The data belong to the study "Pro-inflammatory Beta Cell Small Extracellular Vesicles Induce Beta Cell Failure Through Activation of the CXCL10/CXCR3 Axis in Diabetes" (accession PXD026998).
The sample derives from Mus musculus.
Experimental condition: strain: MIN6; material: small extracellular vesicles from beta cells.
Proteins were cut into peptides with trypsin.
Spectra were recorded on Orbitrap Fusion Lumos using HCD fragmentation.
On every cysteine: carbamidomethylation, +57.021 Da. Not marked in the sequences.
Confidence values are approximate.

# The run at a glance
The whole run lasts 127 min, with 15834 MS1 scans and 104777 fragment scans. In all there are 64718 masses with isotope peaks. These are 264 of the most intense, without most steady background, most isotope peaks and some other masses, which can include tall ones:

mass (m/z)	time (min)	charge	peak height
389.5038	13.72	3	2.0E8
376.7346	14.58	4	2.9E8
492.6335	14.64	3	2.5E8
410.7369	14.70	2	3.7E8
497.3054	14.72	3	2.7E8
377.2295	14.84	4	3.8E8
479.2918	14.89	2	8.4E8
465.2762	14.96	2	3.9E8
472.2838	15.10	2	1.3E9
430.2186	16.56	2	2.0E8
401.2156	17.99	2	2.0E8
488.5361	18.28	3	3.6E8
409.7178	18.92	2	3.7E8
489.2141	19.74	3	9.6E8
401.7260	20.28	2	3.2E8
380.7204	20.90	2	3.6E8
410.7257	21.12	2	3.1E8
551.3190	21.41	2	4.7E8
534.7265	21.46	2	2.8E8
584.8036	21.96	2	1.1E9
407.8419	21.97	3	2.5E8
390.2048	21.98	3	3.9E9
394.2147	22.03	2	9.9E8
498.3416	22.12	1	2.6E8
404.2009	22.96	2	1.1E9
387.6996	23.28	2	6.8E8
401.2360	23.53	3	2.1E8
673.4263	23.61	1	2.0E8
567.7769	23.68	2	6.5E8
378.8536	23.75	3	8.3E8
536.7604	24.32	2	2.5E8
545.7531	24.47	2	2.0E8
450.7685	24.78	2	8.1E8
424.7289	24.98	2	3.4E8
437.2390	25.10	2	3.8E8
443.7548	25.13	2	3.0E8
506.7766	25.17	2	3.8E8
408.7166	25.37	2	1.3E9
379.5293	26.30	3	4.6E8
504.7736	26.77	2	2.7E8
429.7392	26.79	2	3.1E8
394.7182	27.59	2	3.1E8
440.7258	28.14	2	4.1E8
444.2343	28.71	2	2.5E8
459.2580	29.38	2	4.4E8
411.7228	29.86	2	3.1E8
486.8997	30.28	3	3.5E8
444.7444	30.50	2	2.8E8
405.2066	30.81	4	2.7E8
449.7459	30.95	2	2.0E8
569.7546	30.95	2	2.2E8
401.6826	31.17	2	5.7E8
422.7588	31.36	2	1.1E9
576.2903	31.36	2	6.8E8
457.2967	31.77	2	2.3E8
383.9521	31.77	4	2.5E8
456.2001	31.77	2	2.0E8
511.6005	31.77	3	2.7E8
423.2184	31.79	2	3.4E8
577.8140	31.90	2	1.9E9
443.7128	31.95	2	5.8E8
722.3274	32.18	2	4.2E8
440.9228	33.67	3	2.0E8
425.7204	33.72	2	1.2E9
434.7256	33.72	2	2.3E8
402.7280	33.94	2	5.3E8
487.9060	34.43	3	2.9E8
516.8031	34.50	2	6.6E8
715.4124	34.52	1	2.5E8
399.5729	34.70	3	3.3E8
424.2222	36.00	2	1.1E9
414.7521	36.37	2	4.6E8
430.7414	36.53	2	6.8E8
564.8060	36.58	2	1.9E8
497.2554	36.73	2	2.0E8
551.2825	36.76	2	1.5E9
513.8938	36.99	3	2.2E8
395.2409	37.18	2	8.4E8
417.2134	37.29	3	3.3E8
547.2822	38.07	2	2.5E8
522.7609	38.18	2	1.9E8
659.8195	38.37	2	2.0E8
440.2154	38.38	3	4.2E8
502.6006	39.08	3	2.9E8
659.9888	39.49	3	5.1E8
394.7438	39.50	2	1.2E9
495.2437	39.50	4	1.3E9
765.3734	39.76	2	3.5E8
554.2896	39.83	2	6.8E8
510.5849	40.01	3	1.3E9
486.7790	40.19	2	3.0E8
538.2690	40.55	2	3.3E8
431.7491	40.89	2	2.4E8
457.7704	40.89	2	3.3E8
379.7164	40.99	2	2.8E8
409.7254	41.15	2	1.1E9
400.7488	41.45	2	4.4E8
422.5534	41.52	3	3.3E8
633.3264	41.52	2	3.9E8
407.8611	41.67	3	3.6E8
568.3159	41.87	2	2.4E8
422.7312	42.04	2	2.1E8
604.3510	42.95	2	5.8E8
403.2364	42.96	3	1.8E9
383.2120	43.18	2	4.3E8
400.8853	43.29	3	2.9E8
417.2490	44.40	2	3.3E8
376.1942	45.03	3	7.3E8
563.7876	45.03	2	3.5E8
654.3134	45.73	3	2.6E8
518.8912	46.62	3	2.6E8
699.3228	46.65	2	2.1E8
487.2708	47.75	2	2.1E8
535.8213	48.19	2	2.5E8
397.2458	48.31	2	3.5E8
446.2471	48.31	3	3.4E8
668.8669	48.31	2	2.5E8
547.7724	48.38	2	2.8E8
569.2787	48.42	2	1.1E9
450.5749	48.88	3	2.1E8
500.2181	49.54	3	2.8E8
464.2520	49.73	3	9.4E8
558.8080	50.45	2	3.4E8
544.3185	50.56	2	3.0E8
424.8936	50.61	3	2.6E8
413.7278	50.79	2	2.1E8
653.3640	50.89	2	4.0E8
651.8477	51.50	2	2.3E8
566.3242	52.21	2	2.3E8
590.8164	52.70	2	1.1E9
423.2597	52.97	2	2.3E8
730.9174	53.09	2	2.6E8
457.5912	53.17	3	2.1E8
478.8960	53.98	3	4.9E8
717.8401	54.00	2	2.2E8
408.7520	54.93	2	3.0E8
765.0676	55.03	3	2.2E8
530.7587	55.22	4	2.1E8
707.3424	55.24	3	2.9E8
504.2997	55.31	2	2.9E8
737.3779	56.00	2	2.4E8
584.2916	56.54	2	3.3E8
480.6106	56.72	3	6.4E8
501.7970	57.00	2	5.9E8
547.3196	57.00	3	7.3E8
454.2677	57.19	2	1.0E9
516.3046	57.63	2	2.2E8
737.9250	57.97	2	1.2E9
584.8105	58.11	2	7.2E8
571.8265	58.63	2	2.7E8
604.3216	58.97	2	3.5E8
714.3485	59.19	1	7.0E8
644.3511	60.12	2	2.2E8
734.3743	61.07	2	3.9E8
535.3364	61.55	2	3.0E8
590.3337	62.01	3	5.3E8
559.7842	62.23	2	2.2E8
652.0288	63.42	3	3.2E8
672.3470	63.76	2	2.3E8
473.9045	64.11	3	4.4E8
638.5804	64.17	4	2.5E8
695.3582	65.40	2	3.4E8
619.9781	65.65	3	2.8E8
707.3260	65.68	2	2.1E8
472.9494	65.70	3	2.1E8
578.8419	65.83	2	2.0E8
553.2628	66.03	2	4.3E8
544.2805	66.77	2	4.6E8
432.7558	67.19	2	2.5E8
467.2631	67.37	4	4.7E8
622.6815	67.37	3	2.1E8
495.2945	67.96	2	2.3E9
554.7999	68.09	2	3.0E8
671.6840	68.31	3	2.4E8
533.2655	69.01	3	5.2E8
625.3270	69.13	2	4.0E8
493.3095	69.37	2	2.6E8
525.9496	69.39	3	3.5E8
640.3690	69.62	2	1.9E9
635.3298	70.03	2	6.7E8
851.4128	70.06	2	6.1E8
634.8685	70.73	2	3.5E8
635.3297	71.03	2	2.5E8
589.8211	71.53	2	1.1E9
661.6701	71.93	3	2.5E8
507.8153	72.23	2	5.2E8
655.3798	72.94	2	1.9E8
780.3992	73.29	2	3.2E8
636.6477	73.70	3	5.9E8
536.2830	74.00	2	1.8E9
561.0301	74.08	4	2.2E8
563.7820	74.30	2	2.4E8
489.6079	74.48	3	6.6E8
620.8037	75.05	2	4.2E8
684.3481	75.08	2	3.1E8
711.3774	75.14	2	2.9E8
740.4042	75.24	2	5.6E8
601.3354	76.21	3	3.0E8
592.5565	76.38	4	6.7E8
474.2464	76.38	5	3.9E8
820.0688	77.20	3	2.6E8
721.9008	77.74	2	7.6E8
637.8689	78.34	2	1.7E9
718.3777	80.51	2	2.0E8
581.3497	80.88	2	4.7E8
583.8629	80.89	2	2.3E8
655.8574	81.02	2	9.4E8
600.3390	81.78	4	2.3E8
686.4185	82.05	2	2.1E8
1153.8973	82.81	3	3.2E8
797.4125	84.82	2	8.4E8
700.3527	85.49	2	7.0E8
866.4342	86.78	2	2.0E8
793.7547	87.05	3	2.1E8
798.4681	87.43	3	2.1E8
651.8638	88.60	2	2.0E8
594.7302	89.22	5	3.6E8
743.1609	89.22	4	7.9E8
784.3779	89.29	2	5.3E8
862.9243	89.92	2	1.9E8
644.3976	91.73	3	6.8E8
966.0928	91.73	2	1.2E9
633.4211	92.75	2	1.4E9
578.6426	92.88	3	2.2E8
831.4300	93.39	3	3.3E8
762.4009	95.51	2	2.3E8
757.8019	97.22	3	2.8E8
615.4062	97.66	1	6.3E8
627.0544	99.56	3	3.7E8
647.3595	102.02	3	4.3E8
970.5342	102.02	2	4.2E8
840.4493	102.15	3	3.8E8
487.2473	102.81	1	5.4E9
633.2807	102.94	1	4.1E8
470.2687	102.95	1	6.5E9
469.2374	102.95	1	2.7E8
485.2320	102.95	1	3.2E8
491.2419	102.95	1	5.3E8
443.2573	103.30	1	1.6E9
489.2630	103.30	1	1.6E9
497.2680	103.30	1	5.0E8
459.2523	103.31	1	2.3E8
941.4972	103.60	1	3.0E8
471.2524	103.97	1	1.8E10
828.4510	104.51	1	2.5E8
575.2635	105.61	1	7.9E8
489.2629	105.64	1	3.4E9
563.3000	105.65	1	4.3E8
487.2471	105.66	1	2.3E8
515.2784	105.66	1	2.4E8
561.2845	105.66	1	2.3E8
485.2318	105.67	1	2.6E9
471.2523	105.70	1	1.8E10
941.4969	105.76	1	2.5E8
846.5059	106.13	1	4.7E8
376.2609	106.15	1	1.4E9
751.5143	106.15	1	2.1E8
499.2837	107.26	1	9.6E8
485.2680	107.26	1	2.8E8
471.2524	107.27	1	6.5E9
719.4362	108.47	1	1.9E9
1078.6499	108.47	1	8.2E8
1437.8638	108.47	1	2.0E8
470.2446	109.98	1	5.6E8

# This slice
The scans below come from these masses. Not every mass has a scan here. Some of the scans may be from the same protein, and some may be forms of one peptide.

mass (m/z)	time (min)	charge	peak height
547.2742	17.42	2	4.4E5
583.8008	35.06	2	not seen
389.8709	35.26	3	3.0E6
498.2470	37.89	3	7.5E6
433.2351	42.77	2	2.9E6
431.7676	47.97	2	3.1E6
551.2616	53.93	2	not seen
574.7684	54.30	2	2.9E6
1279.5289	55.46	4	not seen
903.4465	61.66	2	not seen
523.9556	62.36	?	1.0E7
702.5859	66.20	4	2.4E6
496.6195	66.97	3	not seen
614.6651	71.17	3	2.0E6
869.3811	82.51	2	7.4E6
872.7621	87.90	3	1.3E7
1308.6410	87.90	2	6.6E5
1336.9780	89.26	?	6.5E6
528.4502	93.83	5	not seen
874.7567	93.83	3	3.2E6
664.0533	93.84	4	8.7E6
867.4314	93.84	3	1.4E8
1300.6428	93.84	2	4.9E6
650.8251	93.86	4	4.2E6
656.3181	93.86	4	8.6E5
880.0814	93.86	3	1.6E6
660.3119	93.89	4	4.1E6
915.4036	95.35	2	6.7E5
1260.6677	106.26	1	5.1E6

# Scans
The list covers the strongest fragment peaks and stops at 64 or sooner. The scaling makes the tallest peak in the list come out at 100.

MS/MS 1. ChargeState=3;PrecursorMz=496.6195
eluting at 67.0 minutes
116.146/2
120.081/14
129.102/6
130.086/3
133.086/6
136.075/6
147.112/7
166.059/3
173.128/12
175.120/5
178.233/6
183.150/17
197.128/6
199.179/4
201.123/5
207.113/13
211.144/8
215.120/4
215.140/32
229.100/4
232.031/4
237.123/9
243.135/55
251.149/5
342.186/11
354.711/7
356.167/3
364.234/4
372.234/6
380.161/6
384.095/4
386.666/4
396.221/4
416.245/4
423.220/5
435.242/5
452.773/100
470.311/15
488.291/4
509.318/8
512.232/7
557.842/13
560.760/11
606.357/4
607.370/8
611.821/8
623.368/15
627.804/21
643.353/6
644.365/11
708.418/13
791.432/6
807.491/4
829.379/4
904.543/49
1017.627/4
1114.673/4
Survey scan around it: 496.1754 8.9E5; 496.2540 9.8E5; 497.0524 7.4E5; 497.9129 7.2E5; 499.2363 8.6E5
Annotated peaks: 175.120 (y1 +R) | 470.311 (y4 +PVV) | 607.370 (y5 +H) | 708.418 (y6 +T) | 354.711 (y6^2) | 807.491 (y7 +V) | 904.543 (y8 +P) | 452.773 (y8^2) | 1017.627 (y9 +L) | 509.318 (y9^2) | 1114.673 (y10 +P) | 557.842 (y10^2) | 372.234 (y10^3) | 623.368 (y11^2 +M) | 243.135 (b2 +LE) | 356.167 (b3-18) | 215.140 (a2) | 173.128 (VT-28 internal) | 183.150 (PL-28 internal) | 197.128 (PV internal) | 201.123 (VT internal) | 211.144 (PL internal) | 229.100 (MP internal) | 342.186 (MPL internal)
Sequences that fit:
* LEMPLPVTHPVVR (99%)

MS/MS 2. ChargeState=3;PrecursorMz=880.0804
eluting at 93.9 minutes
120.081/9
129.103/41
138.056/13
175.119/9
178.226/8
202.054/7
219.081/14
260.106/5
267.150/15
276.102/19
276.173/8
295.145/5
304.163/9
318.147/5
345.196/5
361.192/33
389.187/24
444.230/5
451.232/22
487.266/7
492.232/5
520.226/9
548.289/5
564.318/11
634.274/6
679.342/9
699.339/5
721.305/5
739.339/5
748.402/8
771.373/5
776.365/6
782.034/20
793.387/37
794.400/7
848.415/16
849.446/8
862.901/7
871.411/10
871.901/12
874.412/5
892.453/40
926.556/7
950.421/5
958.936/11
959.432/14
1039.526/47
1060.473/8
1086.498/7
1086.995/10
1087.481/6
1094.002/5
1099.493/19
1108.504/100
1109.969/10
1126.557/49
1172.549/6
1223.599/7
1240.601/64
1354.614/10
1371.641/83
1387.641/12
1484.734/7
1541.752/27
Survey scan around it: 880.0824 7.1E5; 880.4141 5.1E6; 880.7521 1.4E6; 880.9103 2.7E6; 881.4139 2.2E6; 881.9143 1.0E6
Annotated peaks: none made
Sequences that fit: unknown

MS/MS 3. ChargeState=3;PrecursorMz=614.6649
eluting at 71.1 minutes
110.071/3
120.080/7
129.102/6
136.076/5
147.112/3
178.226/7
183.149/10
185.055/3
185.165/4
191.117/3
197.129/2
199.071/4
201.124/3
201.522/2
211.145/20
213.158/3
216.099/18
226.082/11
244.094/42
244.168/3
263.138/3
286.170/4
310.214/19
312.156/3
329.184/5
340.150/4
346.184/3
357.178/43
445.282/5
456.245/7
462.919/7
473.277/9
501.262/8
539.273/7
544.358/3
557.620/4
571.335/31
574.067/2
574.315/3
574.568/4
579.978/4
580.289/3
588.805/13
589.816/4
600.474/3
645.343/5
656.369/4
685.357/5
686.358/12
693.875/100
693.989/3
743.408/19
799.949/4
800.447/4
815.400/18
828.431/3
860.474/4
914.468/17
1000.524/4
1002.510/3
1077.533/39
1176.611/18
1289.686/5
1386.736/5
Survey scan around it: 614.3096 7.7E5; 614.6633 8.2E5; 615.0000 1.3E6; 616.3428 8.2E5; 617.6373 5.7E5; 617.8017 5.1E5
Annotated peaks: 346.184 (y3 +GNR) | 571.335 (y5 +PK) | 286.170 (y5^2) | 686.358 (y6 +D) | 815.400 (y7 +E) | 914.468 (y8 +V) | 1077.533 (y9 +Y) | 539.273 (y9^2) | 1176.611 (y10 +V) | 588.805 (y10^2) | 1289.686 (y11 +L) | 645.343 (y11^2) | 1386.736 (y12 +P) | 693.875 (y12^2) | 743.408 (y13^2 +V) | 799.949 (y14^2 +L) | 244.094 (b2 +NE) | 357.178 (b3 +L) | 456.245 (b4 +V) | 580.289 (y10-17^2) | 685.357 (y12-17^2) | 226.082 (b2-18) | 340.150 (b3-17) | 216.099 (a2) | 329.184 (a3) | 183.149 (PL-28 internal) | 197.129 (VP internal) | 211.145 (PL internal) | 263.138 (VY internal) | 310.214 (LVP internal) | 473.277 (PLVY internal) | 136.076 (immonium Y) | 800.447 (y14^2 isotope)
Sequences that fit:
* NELVPLVYVEDPKGNR (99%)

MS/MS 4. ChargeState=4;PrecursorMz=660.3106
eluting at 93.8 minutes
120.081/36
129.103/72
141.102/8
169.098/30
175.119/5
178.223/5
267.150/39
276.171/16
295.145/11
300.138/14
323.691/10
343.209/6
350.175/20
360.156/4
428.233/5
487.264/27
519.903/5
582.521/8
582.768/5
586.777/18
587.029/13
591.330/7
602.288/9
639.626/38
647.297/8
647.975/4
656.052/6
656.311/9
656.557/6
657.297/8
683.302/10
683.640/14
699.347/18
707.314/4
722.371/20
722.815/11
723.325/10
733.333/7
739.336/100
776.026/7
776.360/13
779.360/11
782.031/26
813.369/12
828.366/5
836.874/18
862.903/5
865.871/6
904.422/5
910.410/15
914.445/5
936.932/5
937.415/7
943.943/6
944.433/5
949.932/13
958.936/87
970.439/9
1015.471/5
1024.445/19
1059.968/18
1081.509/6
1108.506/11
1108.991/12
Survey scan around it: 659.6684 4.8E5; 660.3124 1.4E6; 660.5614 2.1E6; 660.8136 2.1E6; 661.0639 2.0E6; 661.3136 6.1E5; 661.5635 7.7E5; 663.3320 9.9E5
Annotated peaks: none made
Sequences that fit: no confident match

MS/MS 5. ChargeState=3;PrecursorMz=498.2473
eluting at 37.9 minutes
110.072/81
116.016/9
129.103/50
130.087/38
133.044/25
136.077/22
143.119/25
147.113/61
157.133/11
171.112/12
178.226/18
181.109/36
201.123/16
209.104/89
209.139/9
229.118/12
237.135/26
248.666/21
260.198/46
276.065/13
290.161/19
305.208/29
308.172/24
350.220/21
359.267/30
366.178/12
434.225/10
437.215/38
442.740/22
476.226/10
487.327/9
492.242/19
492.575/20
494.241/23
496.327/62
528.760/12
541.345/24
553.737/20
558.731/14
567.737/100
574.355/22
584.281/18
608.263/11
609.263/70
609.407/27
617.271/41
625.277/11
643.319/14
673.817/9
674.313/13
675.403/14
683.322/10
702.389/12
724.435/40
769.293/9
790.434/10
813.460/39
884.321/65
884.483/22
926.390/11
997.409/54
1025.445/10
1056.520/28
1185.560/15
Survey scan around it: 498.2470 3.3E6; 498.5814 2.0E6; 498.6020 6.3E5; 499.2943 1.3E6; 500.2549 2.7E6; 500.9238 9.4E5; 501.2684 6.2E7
Annotated peaks: none made
Sequences that fit: no confident match

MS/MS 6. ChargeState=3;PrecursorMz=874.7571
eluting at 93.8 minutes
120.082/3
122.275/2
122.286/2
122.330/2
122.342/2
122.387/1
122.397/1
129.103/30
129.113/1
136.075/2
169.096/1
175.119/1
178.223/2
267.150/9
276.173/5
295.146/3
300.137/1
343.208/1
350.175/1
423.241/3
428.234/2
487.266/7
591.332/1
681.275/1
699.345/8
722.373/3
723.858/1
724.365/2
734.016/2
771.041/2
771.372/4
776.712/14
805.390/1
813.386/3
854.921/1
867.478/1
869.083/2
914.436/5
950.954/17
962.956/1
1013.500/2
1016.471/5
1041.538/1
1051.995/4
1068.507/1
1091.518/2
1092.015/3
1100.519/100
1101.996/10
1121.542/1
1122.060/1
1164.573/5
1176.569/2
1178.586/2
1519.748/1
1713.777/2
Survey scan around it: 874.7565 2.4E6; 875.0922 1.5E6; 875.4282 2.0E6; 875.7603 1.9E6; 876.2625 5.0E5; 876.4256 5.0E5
Annotated peaks: 175.119 (y1 +R) | 343.208 (y3 +PA) | 487.266 (y5 +GS) | 699.345 (y7 +PD) | 350.175 (y7^2) | 813.386 (y8 +N) | 914.436 (y9 +T) | 1013.500 (y10 +V) | 1176.569 (y11 +Y) | 1519.748 (y14 +LMV) | 950.954 (y17^2 +PFD[Cation:Na]) | 1016.471 (y18^2 +M) | 1051.995 (y19^2 +A) | 1100.519 (y20^2 +P) | 734.016 (y20^3) | 1164.573 (y21^2 +K) | 776.712 (y21^3) | 295.146 (b2 +FF) | 423.241 (b3 +K) | 591.332 (b5 +PA) | 722.373 (b6 +M) | 723.858 (b12^2) | 805.390 (b13^2 +Y) | 854.921 (b14^2 +V) | 1068.507 (b18^2) | 1091.518 (y20-18^2) | 1092.015 (y20-17^2) | 267.150 (a2) | 869.083 (parent-17^3) | 169.096 (PA internal) | 276.173 (FK internal) | 300.137 (PAM internal) | 428.234 (KPAM internal) | 681.275 (PAMPFD[Cation:Na] internal) | 120.082 (immonium F) | 129.113 (immonium R) | 136.075 (immonium Y) | 724.365 (b12^2 isotope)
Sequences that fit:
* FFKPAMPFDLMVYVTNPDGSPAR, carrying a sodium ion in place of a proton (+21.982 Da) at an undetermined site (90%)

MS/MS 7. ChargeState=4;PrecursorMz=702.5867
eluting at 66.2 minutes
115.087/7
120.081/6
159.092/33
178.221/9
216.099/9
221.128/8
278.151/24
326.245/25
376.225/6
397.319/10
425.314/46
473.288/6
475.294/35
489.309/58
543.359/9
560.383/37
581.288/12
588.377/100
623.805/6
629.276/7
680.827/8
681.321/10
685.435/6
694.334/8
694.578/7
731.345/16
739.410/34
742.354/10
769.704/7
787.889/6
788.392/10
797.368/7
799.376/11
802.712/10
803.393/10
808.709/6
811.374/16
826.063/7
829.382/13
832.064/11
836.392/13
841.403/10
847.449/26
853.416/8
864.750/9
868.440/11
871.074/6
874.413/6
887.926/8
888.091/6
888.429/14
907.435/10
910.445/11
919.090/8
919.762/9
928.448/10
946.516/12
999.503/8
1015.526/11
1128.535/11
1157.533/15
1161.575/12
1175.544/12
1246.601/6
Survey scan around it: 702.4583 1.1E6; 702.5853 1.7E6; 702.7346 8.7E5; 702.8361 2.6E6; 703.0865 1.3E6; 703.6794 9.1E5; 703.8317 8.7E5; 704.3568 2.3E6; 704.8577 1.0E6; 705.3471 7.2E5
Annotated peaks: none made
Sequences that fit:
* APATPDGTPSLEASN[Deamidated]PAPATQCQLGEPK selected as M+1 (15%)
* APATPDGTPSLEASNPAPATQCQ[Deamidated]LGEPK selected as M+1 (5%)
* APATPDGTPSLEASNPAPATQ[Deamidated]CQLGEPK selected as M+1 (5%)

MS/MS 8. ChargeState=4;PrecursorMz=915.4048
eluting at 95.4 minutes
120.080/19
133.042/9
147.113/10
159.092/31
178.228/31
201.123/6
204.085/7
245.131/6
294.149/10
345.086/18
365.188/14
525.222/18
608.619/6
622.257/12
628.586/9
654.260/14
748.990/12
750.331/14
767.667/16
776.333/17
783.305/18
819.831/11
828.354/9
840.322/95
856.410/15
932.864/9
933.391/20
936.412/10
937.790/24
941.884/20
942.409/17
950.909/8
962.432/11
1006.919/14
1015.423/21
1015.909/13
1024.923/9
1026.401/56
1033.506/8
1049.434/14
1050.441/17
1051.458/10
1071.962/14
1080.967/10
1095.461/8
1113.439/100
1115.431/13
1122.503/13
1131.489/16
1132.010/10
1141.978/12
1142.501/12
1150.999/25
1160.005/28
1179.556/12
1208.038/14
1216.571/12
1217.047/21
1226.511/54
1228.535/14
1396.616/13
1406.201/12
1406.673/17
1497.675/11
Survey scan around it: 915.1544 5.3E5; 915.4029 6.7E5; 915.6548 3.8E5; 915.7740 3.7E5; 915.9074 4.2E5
Annotated peaks: 147.113 (y1 +K) | 294.149 (y2 +M[Oxidation]) | 365.188 (y3 +A) | 525.222 (y4 +C) | 654.260 (y5 +E) | 783.305 (y6 +E) | 840.322 (y7 +G) | 1026.401 (y8 +W) | 1113.439 (y9 +S) | 1226.511 (y10 +I) | 1396.616 (y12 +GI) | 1497.675 (y13 +T) | 1080.967 (b21^2) | 1131.489 (b22^2 +T) | 1160.005 (b23^2 +G) | 1049.434 (y9-64) | 345.086 (b3-18) | 819.831 (b16-17^2) | 941.884 (b19-18^2) | 1015.423 (b20-18^2) | 1015.909 (b20-17^2) | 1071.962 (b21-18^2) | 1150.999 (b23-18^2) | 1208.038 (b24-17^2) | 201.123 (VT internal) | 120.080 (immonium F) | 133.042 (immonium C(cam)) | 159.092 (immonium W) | 1050.441 (y9-64 isotope)
Sequences that fit:
* DSCQGDSGGPHVTEVEGTSFLTGIISWGEECAM[Oxidation]K selected as M+1 (90%)

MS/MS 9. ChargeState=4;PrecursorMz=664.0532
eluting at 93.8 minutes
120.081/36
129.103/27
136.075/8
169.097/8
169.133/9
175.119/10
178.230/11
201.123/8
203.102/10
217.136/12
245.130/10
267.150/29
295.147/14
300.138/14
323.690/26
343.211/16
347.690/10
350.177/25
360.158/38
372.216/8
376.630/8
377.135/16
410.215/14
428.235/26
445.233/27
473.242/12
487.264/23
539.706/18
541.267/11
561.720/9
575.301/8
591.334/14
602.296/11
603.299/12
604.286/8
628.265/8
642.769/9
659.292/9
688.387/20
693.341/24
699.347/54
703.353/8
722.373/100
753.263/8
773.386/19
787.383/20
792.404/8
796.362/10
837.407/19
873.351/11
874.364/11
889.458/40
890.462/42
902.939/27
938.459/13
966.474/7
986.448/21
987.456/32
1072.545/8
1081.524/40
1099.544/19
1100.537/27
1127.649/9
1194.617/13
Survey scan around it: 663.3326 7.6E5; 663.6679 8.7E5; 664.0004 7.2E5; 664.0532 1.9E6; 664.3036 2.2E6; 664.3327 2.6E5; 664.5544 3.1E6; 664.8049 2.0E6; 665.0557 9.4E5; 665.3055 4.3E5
Annotated peaks: none made
Sequences that fit: no peptide assigned

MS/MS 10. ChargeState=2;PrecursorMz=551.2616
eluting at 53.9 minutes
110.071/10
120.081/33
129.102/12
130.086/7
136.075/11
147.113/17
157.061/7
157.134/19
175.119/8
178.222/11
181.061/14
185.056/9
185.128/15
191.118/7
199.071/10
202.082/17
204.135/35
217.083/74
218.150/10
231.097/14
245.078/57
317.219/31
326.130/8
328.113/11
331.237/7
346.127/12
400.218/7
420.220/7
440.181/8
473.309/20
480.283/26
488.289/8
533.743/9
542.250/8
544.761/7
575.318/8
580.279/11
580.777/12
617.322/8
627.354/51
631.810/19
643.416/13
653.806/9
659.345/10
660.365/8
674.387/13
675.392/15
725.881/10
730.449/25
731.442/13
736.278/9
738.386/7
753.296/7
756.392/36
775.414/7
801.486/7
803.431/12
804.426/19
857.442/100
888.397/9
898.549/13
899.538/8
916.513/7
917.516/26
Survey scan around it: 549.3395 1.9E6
Annotated peaks: 147.113 (y1 +K) | 204.135 (y2 +G) | 317.219 (y3 +L) | 480.283 (y4 +Y) | 627.354 (y5 +F) | 756.392 (y6 +E) | 857.442 (y7 +T) | 245.078 (b2 +DE) | 346.127 (b3 +T) | 129.102 (y1-18) | 130.086 (y1-17) | 738.386 (y6-18) | 420.220 (y7-18^2) | 328.113 (b3-18) | 217.083 (a2) | 542.250 (parent-18^2) | 231.097 (ET internal) | 440.181 (EFY internal) | 120.081 (immonium F) | 136.075 (immonium Y)
Sequences that fit:
* DETEFYLGK (99%)
Probably mixed in: SNMGHPEPASGLAALAK (3+), giving 202.082 (b2) | 218.150 (y2) | 331.237 (y3) | 473.309 (y5) | 643.416 (y7) | 730.449 (y8) | 753.296 (b7) | 801.486 (y9)

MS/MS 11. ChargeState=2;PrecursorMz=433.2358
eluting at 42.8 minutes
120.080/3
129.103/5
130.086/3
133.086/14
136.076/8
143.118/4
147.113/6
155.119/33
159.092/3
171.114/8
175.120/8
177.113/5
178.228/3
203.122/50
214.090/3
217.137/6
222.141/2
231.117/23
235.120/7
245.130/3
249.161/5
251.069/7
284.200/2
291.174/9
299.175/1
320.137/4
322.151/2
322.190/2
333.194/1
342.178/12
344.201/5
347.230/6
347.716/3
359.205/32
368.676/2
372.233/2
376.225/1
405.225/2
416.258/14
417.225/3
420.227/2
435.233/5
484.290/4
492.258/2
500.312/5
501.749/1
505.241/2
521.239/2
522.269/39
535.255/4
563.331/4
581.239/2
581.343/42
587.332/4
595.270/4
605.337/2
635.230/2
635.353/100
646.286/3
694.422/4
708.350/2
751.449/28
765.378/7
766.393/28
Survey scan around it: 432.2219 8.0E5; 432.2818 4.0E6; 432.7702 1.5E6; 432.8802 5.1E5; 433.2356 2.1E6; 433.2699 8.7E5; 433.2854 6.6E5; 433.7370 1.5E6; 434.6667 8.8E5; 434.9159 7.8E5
Annotated peaks: 175.120 (y1 +R) | 359.205 (y3 +PS) | 522.269 (y4 +Y) | 635.353 (y5 +L) | 766.393 (y6 +M) | 231.117 (b2 +VM) | 344.201 (b3 +L) | 342.178 (y3-17) | 505.241 (y4-17) | 203.122 (a2) | 217.137 (ML-28 internal) | 245.130 (ML internal) | 136.076 (immonium Y)
Sequences that fit:
* VMLYPSR (85%)
Probably mixed in: IGLPHSIK (2+), giving 147.113 (y1) | 171.114 (b2) | 284.200 (b3) | 347.230 (y3) | 484.290 (y4) | 581.343 (y5) | 751.449 (y7)

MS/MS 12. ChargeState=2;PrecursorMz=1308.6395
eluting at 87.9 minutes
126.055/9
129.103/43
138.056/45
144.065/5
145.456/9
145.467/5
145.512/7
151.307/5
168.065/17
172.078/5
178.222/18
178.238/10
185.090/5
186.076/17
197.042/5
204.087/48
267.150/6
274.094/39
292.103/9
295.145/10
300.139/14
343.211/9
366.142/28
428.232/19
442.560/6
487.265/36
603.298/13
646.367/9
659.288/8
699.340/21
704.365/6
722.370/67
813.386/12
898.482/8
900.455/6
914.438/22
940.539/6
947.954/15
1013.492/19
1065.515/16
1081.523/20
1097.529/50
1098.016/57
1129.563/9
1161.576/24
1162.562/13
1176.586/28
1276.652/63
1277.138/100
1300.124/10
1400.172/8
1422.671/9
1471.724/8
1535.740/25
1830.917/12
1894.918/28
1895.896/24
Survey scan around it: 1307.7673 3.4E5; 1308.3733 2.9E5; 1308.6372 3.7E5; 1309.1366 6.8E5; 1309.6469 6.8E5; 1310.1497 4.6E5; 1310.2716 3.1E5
Against scan 6, the neutral mass is about 5.99 Da lighter. Recurring here: scan 6's b6, y3, y5, y7, y8, y9, y10 and y11. Moved by the same mass, divided by the ion's charge: that scan's b18^2 to 1065.515, y17^2 to 947.954, y20^2 to 1097.529, y21^2 to 1161.576.
Annotated peaks: 343.211 (y3 +PAR) | 487.265 (y5 +GS) | 699.340 (y7 +PD) | 813.386 (y8 +N) | 914.438 (y9 +T) | 1013.492 (y10 +V) | 1176.586 (y11 +Y) | 1422.671 (y13 +M[Oxidation]V) | 1535.740 (y14 +L) | 1894.918 (y17 +PFD) | 947.954 (y17^2) | 1097.529 (y20^2 +PAM) | 1161.576 (y21^2 +K) | 295.145 (b2 +FF) | 722.370 (b6) | 1081.523 (b9 +PFD) | 1065.515 (b18^2) | 1830.917 (y17-64) | 704.365 (b6-18) | 267.150 (a2) | 1300.124 (parent-17^2) | 300.139 (PAM internal) | 428.232 (KPAM internal) | 659.288 (PAMPFD internal)
Sequences that fit:
* FFKPAMPFDLM[Oxidation]VYVTNPDGSPAR (99%)

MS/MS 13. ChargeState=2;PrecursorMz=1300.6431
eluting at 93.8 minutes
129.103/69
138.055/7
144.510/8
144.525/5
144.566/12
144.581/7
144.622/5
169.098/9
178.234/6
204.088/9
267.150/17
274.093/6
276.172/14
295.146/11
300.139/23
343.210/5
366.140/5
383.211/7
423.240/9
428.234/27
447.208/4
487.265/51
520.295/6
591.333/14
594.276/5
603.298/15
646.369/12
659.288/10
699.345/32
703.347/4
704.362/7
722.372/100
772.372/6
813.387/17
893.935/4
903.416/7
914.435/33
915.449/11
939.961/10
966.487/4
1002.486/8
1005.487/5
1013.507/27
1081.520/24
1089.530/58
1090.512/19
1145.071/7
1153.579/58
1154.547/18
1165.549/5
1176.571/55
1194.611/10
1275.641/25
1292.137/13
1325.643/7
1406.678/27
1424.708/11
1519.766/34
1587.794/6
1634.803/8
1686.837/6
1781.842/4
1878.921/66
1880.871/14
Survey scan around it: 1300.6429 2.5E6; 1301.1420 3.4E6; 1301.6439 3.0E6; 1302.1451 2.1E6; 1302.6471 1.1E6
Compared with scan 12, the neutral mass is about 15.99 Da lighter. Recurring here: that scan's b9, y3, y5, y7, y8, y9, y10 and y11. Moved by the same mass, divided by the ion's charge: scan 12's y13 to 1406.678, y14 to 1519.766, y17 to 1878.921, y17^2 to 939.961, y20^2 to 1089.530.
Annotated peaks: 343.210 (y3 +PAR) | 487.265 (y5 +GS) | 699.345 (y7 +PD) | 813.387 (y8 +N) | 914.435 (y9 +T) | 1013.507 (y10 +V) | 1176.571 (y11 +Y) | 1275.641 (y12 +V) | 1406.678 (y13 +M) | 1519.766 (y14 +L) | 1634.803 (y15 +D) | 1781.842 (y16 +F) | 1878.921 (y17 +P) | 939.961 (y17^2) | 1005.487 (y18^2 +M) | 1089.530 (y20^2 +PA) | 1153.579 (y21^2 +K) | 295.146 (b2 +FF) | 423.240 (b3 +K) | 520.295 (b4 +P) | 591.333 (b5 +A) | 722.372 (b6 +M) | 966.487 (b8 +PF) | 1081.520 (b9 +D) | 1194.611 (b10 +L) | 1325.643 (b11 +M) | 1424.708 (b12 +V) | 1587.794 (b13 +Y) | 1686.837 (b14 +V) | 1145.071 (y21-17^2) | 704.362 (b6-18) | 267.150 (a2) | 1292.137 (parent-17^2) | 169.098 (PA internal) | 276.172 (FK internal) | 300.139 (PAM internal) | 428.234 (KPAM internal) | 447.208 (AMPF internal) | 659.288 (PAMPFD internal) | 703.347 (PFDLMV internal)
Sequences that fit:
* FFKPAMPFDLMVYVTNPDGSPAR (99%)

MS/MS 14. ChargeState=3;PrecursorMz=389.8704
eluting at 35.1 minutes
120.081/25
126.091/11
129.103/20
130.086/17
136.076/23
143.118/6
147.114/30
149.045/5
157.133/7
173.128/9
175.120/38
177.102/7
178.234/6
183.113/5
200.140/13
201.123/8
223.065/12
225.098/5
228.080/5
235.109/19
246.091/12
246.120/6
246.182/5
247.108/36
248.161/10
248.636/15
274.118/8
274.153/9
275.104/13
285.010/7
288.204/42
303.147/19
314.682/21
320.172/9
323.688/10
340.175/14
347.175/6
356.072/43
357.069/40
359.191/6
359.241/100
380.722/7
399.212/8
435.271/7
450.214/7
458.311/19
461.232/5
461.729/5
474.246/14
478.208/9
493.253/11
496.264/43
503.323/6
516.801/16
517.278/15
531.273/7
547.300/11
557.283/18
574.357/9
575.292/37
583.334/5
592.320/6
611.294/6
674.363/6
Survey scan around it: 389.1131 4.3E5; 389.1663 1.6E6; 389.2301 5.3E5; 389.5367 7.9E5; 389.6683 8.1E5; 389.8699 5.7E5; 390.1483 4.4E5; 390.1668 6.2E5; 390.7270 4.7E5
Annotated peaks: 175.120 (y1 +R) | 399.212 (y3 +SH) | 496.264 (y4 +P) | 248.636 (y4^2) | 611.294 (y5 +D) | 461.232 (y8-18^2) | 461.729 (y8-17^2) | 200.140 (a2)
Sequences that fit:
* NLQSLDPSHR selected as M+1 (55%)

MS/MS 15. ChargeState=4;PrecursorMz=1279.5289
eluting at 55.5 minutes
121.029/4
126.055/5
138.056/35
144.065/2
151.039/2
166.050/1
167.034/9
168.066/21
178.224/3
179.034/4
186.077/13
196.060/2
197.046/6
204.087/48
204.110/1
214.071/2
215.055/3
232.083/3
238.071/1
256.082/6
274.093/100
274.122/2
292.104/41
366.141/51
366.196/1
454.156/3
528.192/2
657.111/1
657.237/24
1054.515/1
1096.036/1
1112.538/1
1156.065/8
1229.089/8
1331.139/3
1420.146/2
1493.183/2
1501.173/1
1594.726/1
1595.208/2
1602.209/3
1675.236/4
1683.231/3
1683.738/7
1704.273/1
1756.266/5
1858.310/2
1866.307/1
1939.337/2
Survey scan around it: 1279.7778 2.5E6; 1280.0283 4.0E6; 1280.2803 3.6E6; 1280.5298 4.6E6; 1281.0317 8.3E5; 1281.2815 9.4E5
Annotated peaks: none made
Sequences that fit: none found

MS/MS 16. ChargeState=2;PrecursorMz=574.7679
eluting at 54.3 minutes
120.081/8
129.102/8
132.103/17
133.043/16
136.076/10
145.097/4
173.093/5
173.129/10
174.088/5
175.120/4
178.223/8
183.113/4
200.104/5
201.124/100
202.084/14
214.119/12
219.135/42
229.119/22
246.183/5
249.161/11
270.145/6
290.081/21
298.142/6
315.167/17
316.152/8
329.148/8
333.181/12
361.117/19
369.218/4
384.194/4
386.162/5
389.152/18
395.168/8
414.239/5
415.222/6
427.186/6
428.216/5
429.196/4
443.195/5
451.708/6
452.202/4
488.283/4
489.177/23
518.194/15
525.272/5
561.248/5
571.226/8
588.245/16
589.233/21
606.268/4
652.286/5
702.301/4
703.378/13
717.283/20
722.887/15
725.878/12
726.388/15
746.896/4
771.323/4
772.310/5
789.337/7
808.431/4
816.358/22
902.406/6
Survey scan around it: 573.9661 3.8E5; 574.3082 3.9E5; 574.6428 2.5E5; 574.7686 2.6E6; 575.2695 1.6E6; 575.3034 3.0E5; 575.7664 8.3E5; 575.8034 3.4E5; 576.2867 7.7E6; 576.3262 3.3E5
Annotated peaks: 132.103 (y1 +L) | 219.135 (y2 +S) | 333.181 (y3 +N) | 229.119 (b2 +DI) | 389.152 (b3 +C) | 518.194 (b4 +E) | 589.233 (b5 +A) | 717.283 (b6 +Q) | 816.358 (b7 +V) | 315.167 (y3-18) | 316.152 (y3-17) | 414.239 (y4-18) | 415.222 (y4-17) | 902.406 (y8-18) | 571.226 (b5-18) | 201.124 (a2) | 174.088 (NS-28 internal) | 200.104 (AQ internal) | 202.084 (NS internal) | 214.119 (VN internal) | 290.081 (CE internal) | 329.148 (EAQ internal) | 361.117 (CEA internal) | 428.216 (EAQV internal) | 489.177 (CEAQ internal) | 133.043 (immonium C(cam))
Sequences that fit:
* DICEAQVNSL (99%)

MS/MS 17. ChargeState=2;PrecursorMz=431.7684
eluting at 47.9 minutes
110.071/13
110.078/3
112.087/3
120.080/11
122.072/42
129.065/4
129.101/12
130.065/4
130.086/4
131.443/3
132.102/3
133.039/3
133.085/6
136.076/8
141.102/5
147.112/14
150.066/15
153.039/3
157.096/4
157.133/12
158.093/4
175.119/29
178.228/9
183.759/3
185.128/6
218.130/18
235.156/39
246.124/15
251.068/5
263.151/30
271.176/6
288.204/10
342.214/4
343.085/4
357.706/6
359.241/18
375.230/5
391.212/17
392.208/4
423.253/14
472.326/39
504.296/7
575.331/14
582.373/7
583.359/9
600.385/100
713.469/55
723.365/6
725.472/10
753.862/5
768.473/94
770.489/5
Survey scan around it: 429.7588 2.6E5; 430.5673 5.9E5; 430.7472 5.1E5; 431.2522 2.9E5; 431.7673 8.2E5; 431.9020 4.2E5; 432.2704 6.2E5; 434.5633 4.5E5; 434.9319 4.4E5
Annotated peaks: 175.119 (y1 +R) | 288.204 (y2 +L) | 359.241 (y3 +A) | 472.326 (y4 +L) | 391.212 (b3 +SRF) | 504.296 (b4 +L) | 575.331 (b5 +A) | 158.093 (y1-17) | 271.176 (y2-17) | 342.214 (y3-17) | 423.253 (parent-17^2) | 112.087 (immonium R-17) | 120.080 (immonium F)
Sequences that fit:
* SRFLALR (85%)

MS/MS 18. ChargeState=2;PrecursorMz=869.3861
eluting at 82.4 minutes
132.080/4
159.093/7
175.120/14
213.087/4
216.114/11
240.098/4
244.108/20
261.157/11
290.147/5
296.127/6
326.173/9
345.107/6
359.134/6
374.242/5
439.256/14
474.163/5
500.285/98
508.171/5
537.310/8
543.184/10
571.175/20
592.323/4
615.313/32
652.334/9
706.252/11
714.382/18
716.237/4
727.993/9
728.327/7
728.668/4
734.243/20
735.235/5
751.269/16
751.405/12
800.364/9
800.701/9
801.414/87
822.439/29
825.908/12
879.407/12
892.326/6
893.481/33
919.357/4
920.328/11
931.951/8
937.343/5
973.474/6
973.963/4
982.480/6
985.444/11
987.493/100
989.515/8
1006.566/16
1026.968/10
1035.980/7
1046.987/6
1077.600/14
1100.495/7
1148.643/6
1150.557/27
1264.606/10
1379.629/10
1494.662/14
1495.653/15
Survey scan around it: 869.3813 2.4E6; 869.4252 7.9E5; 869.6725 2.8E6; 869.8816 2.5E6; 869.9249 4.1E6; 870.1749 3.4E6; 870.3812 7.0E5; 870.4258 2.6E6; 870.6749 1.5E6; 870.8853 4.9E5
Annotated peaks: 175.120 (y1 +R) | 290.147 (y2 +D) | 500.285 (y4 +PL) | 615.313 (y5 +D) | 714.382 (y6 +V) | 801.414 (y7 +S) | 987.493 (y8 +W) | 1150.557 (y9 +Y) | 1264.606 (y10 +N) | 1379.629 (y11 +D) | 1494.662 (y12 +D) | 244.108 (b2 +GW) | 359.134 (b3 +D) | 474.163 (b4 +D) | 751.269 (b6 +NY) | 937.343 (b7 +W) | 571.175 (b5-17) | 734.243 (b6-17) | 920.328 (b7-17) | 216.114 (a2) | 213.087 (DP internal) | 326.173 (DPL internal) | 345.107 (DDN internal) | 508.171 (DDNY internal) | 159.093 (immonium W) | 1495.653 (y12 isotope)
Sequences that fit:
* GWDDNYWSVDPLDR (90%)

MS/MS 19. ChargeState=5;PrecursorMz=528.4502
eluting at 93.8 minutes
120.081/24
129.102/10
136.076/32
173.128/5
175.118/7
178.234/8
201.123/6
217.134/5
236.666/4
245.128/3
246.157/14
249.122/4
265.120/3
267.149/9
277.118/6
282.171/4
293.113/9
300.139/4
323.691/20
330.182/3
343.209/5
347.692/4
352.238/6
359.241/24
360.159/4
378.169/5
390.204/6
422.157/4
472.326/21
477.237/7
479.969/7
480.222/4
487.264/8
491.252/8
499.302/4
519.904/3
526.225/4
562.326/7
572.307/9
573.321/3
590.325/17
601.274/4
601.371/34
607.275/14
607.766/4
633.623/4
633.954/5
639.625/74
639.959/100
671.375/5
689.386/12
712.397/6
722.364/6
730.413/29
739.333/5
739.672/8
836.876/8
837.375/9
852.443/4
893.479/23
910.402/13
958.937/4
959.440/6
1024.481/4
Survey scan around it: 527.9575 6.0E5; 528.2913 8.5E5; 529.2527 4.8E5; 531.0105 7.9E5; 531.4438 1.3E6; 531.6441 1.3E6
Annotated peaks: 175.118 (y1 +R) | 246.157 (y2 +A) | 343.209 (y3 +P) | 487.264 (y5 +GS) | 526.225 (y10^2) | 607.766 (y11^2 +Y) | 836.876 (y15^2) | 910.402 (y16^2 +F) | 958.937 (y17^2 +P) | 722.364 (b6) | 573.321 (b5-18) | 267.149 (a2) | 120.081 (immonium F) | 136.076 (immonium Y) | 837.375 (y15^2 isotope) | 959.440 (y17^2 isotope)
Sequences that fit:
* FFKPAMPFDLMVYVTNPDGSPAR, carrying a calcium ion in place of two protons (+37.947 Da) at an undetermined site (40%)

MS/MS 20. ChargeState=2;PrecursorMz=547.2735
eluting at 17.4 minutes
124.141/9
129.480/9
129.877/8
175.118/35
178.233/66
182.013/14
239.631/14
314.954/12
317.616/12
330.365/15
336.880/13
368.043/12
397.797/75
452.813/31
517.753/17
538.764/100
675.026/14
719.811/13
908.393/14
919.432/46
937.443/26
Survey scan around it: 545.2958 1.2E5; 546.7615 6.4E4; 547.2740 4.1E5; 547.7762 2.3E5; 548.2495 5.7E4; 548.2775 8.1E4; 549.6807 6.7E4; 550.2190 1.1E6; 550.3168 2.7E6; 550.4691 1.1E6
Annotated peaks: none made
Sequences that fit: not identified

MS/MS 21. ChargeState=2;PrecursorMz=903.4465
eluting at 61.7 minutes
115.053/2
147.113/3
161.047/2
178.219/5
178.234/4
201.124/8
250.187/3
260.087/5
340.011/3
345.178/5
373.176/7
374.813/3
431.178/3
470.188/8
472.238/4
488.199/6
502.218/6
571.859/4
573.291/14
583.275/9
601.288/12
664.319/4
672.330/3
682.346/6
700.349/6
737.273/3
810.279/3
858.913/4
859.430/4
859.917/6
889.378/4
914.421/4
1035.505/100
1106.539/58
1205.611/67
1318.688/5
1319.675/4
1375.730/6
Annotated peaks: 147.113 (y1 +K) | 1035.505 (y9) | 1106.539 (y10 +A) | 1205.611 (y11 +V) | 1318.688 (y12 +I) | 1375.730 (y13 +G) | 431.178 (b4) | 488.199 (b5 +G) | 601.288 (b6 +I) | 700.349 (b7 +V) | 470.188 (b5-18) | 583.275 (b6-18) | 682.346 (b7-18) | 201.124 (a2) | 573.291 (a6) | 260.087 (SDG internal)
Sequences that fit:
* EVSDGIVAPGYEEEALK (90%)

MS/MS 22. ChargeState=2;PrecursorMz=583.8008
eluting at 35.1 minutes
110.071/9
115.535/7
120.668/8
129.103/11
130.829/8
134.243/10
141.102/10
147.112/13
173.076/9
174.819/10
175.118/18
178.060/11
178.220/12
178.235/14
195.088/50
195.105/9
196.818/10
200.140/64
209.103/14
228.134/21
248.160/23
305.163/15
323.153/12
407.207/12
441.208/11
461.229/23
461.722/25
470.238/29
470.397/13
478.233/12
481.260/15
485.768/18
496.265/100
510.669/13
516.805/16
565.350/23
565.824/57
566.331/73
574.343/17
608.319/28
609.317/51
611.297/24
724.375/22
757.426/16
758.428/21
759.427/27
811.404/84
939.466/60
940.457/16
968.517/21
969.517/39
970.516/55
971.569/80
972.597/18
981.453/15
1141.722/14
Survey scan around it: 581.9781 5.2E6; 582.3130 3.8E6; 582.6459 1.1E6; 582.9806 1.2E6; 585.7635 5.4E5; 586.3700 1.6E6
Annotated peaks: 175.118 (y1 +R) | 496.265 (y4 +PSH) | 611.297 (y5 +D) | 724.375 (y6 +L) | 811.404 (y7 +S) | 939.466 (y8 +Q) | 470.238 (y8^2) | 228.134 (b2 +NL) | 461.229 (y8-18^2) | 461.722 (y8-17^2) | 200.140 (a2) | 110.071 (immonium H)
Sequences that fit:
* NLQSLDPSHR (99%)

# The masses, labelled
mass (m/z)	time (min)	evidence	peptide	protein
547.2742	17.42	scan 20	unlabelled	-
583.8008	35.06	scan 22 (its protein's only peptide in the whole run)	NLQSLDPSHR	Cck (rests on one peptide)
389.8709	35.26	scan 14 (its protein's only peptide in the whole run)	NLQSLDPSHR selected as M+1 (uncertain)	Cck, if the peptide is right (rests on one peptide)
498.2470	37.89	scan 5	unlabelled	-
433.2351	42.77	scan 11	VMLYPSR	Rpl35a
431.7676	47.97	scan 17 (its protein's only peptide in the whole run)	SRFLALR	Mycl (rests on one peptide)
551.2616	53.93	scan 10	DETEFYLGK	Rpl35a
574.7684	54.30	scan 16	DICEAQVNSL	-
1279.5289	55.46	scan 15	unlabelled	-
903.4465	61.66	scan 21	EVSDGIVAPGYEEEALK	Atic
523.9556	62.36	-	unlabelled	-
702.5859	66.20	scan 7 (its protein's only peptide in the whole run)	APATPDGTPSLEASN[Deamidated]PAPATQCQLGEPK selected as M+1 (only a guess)	Mycl, if the peptide is right (rests on one peptide)
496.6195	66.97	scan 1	LEMPLPVTHPVVR	-
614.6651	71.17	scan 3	NELVPLVYVEDPKGNR	-
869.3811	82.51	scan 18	GWDDNYWSVDPLDR	-
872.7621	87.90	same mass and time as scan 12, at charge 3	FFKPAMPFDLM[Oxidation]VYVTNPDGSPAR	-
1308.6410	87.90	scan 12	FFKPAMPFDLM[Oxidation]VYVTNPDGSPAR	-
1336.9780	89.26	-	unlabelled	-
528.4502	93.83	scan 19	FFKPAMPFDLMVYVTNPDGSPAR with a calcium ion in place of two protons (+37.947 Da) (unlocalised) (only a guess)	-
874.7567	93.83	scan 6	FFKPAMPFDLMVYVTNPDGSPAR and a sodium ion in place of a proton (+21.982 Da), position not fixed by the fragments	-
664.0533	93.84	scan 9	unlabelled	-
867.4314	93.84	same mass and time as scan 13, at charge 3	FFKPAMPFDLMVYVTNPDGSPAR	-
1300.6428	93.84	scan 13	FFKPAMPFDLMVYVTNPDGSPAR	-
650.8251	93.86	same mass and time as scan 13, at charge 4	FFKPAMPFDLMVYVTNPDGSPAR	-
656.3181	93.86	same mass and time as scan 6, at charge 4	FFKPAMPFDLMVYVTNPDGSPAR with a sodium ion in place of a proton (+21.982 Da); the site is not settled	-
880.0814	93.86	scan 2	unlabelled	-
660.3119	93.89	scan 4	unlabelled	-
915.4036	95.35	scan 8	DSCQGDSGGPHVTEVEGTSFLTGIISWGEECAM[Oxidation]K selected as M+1	-
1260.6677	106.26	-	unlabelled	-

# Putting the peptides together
- Scans 10 and 11: 2 peptides of Large ribosomal subunit protein eL33 (Rpl35a, O55142). These scans cover residues 37-45 and 103-109 of its 110 residues.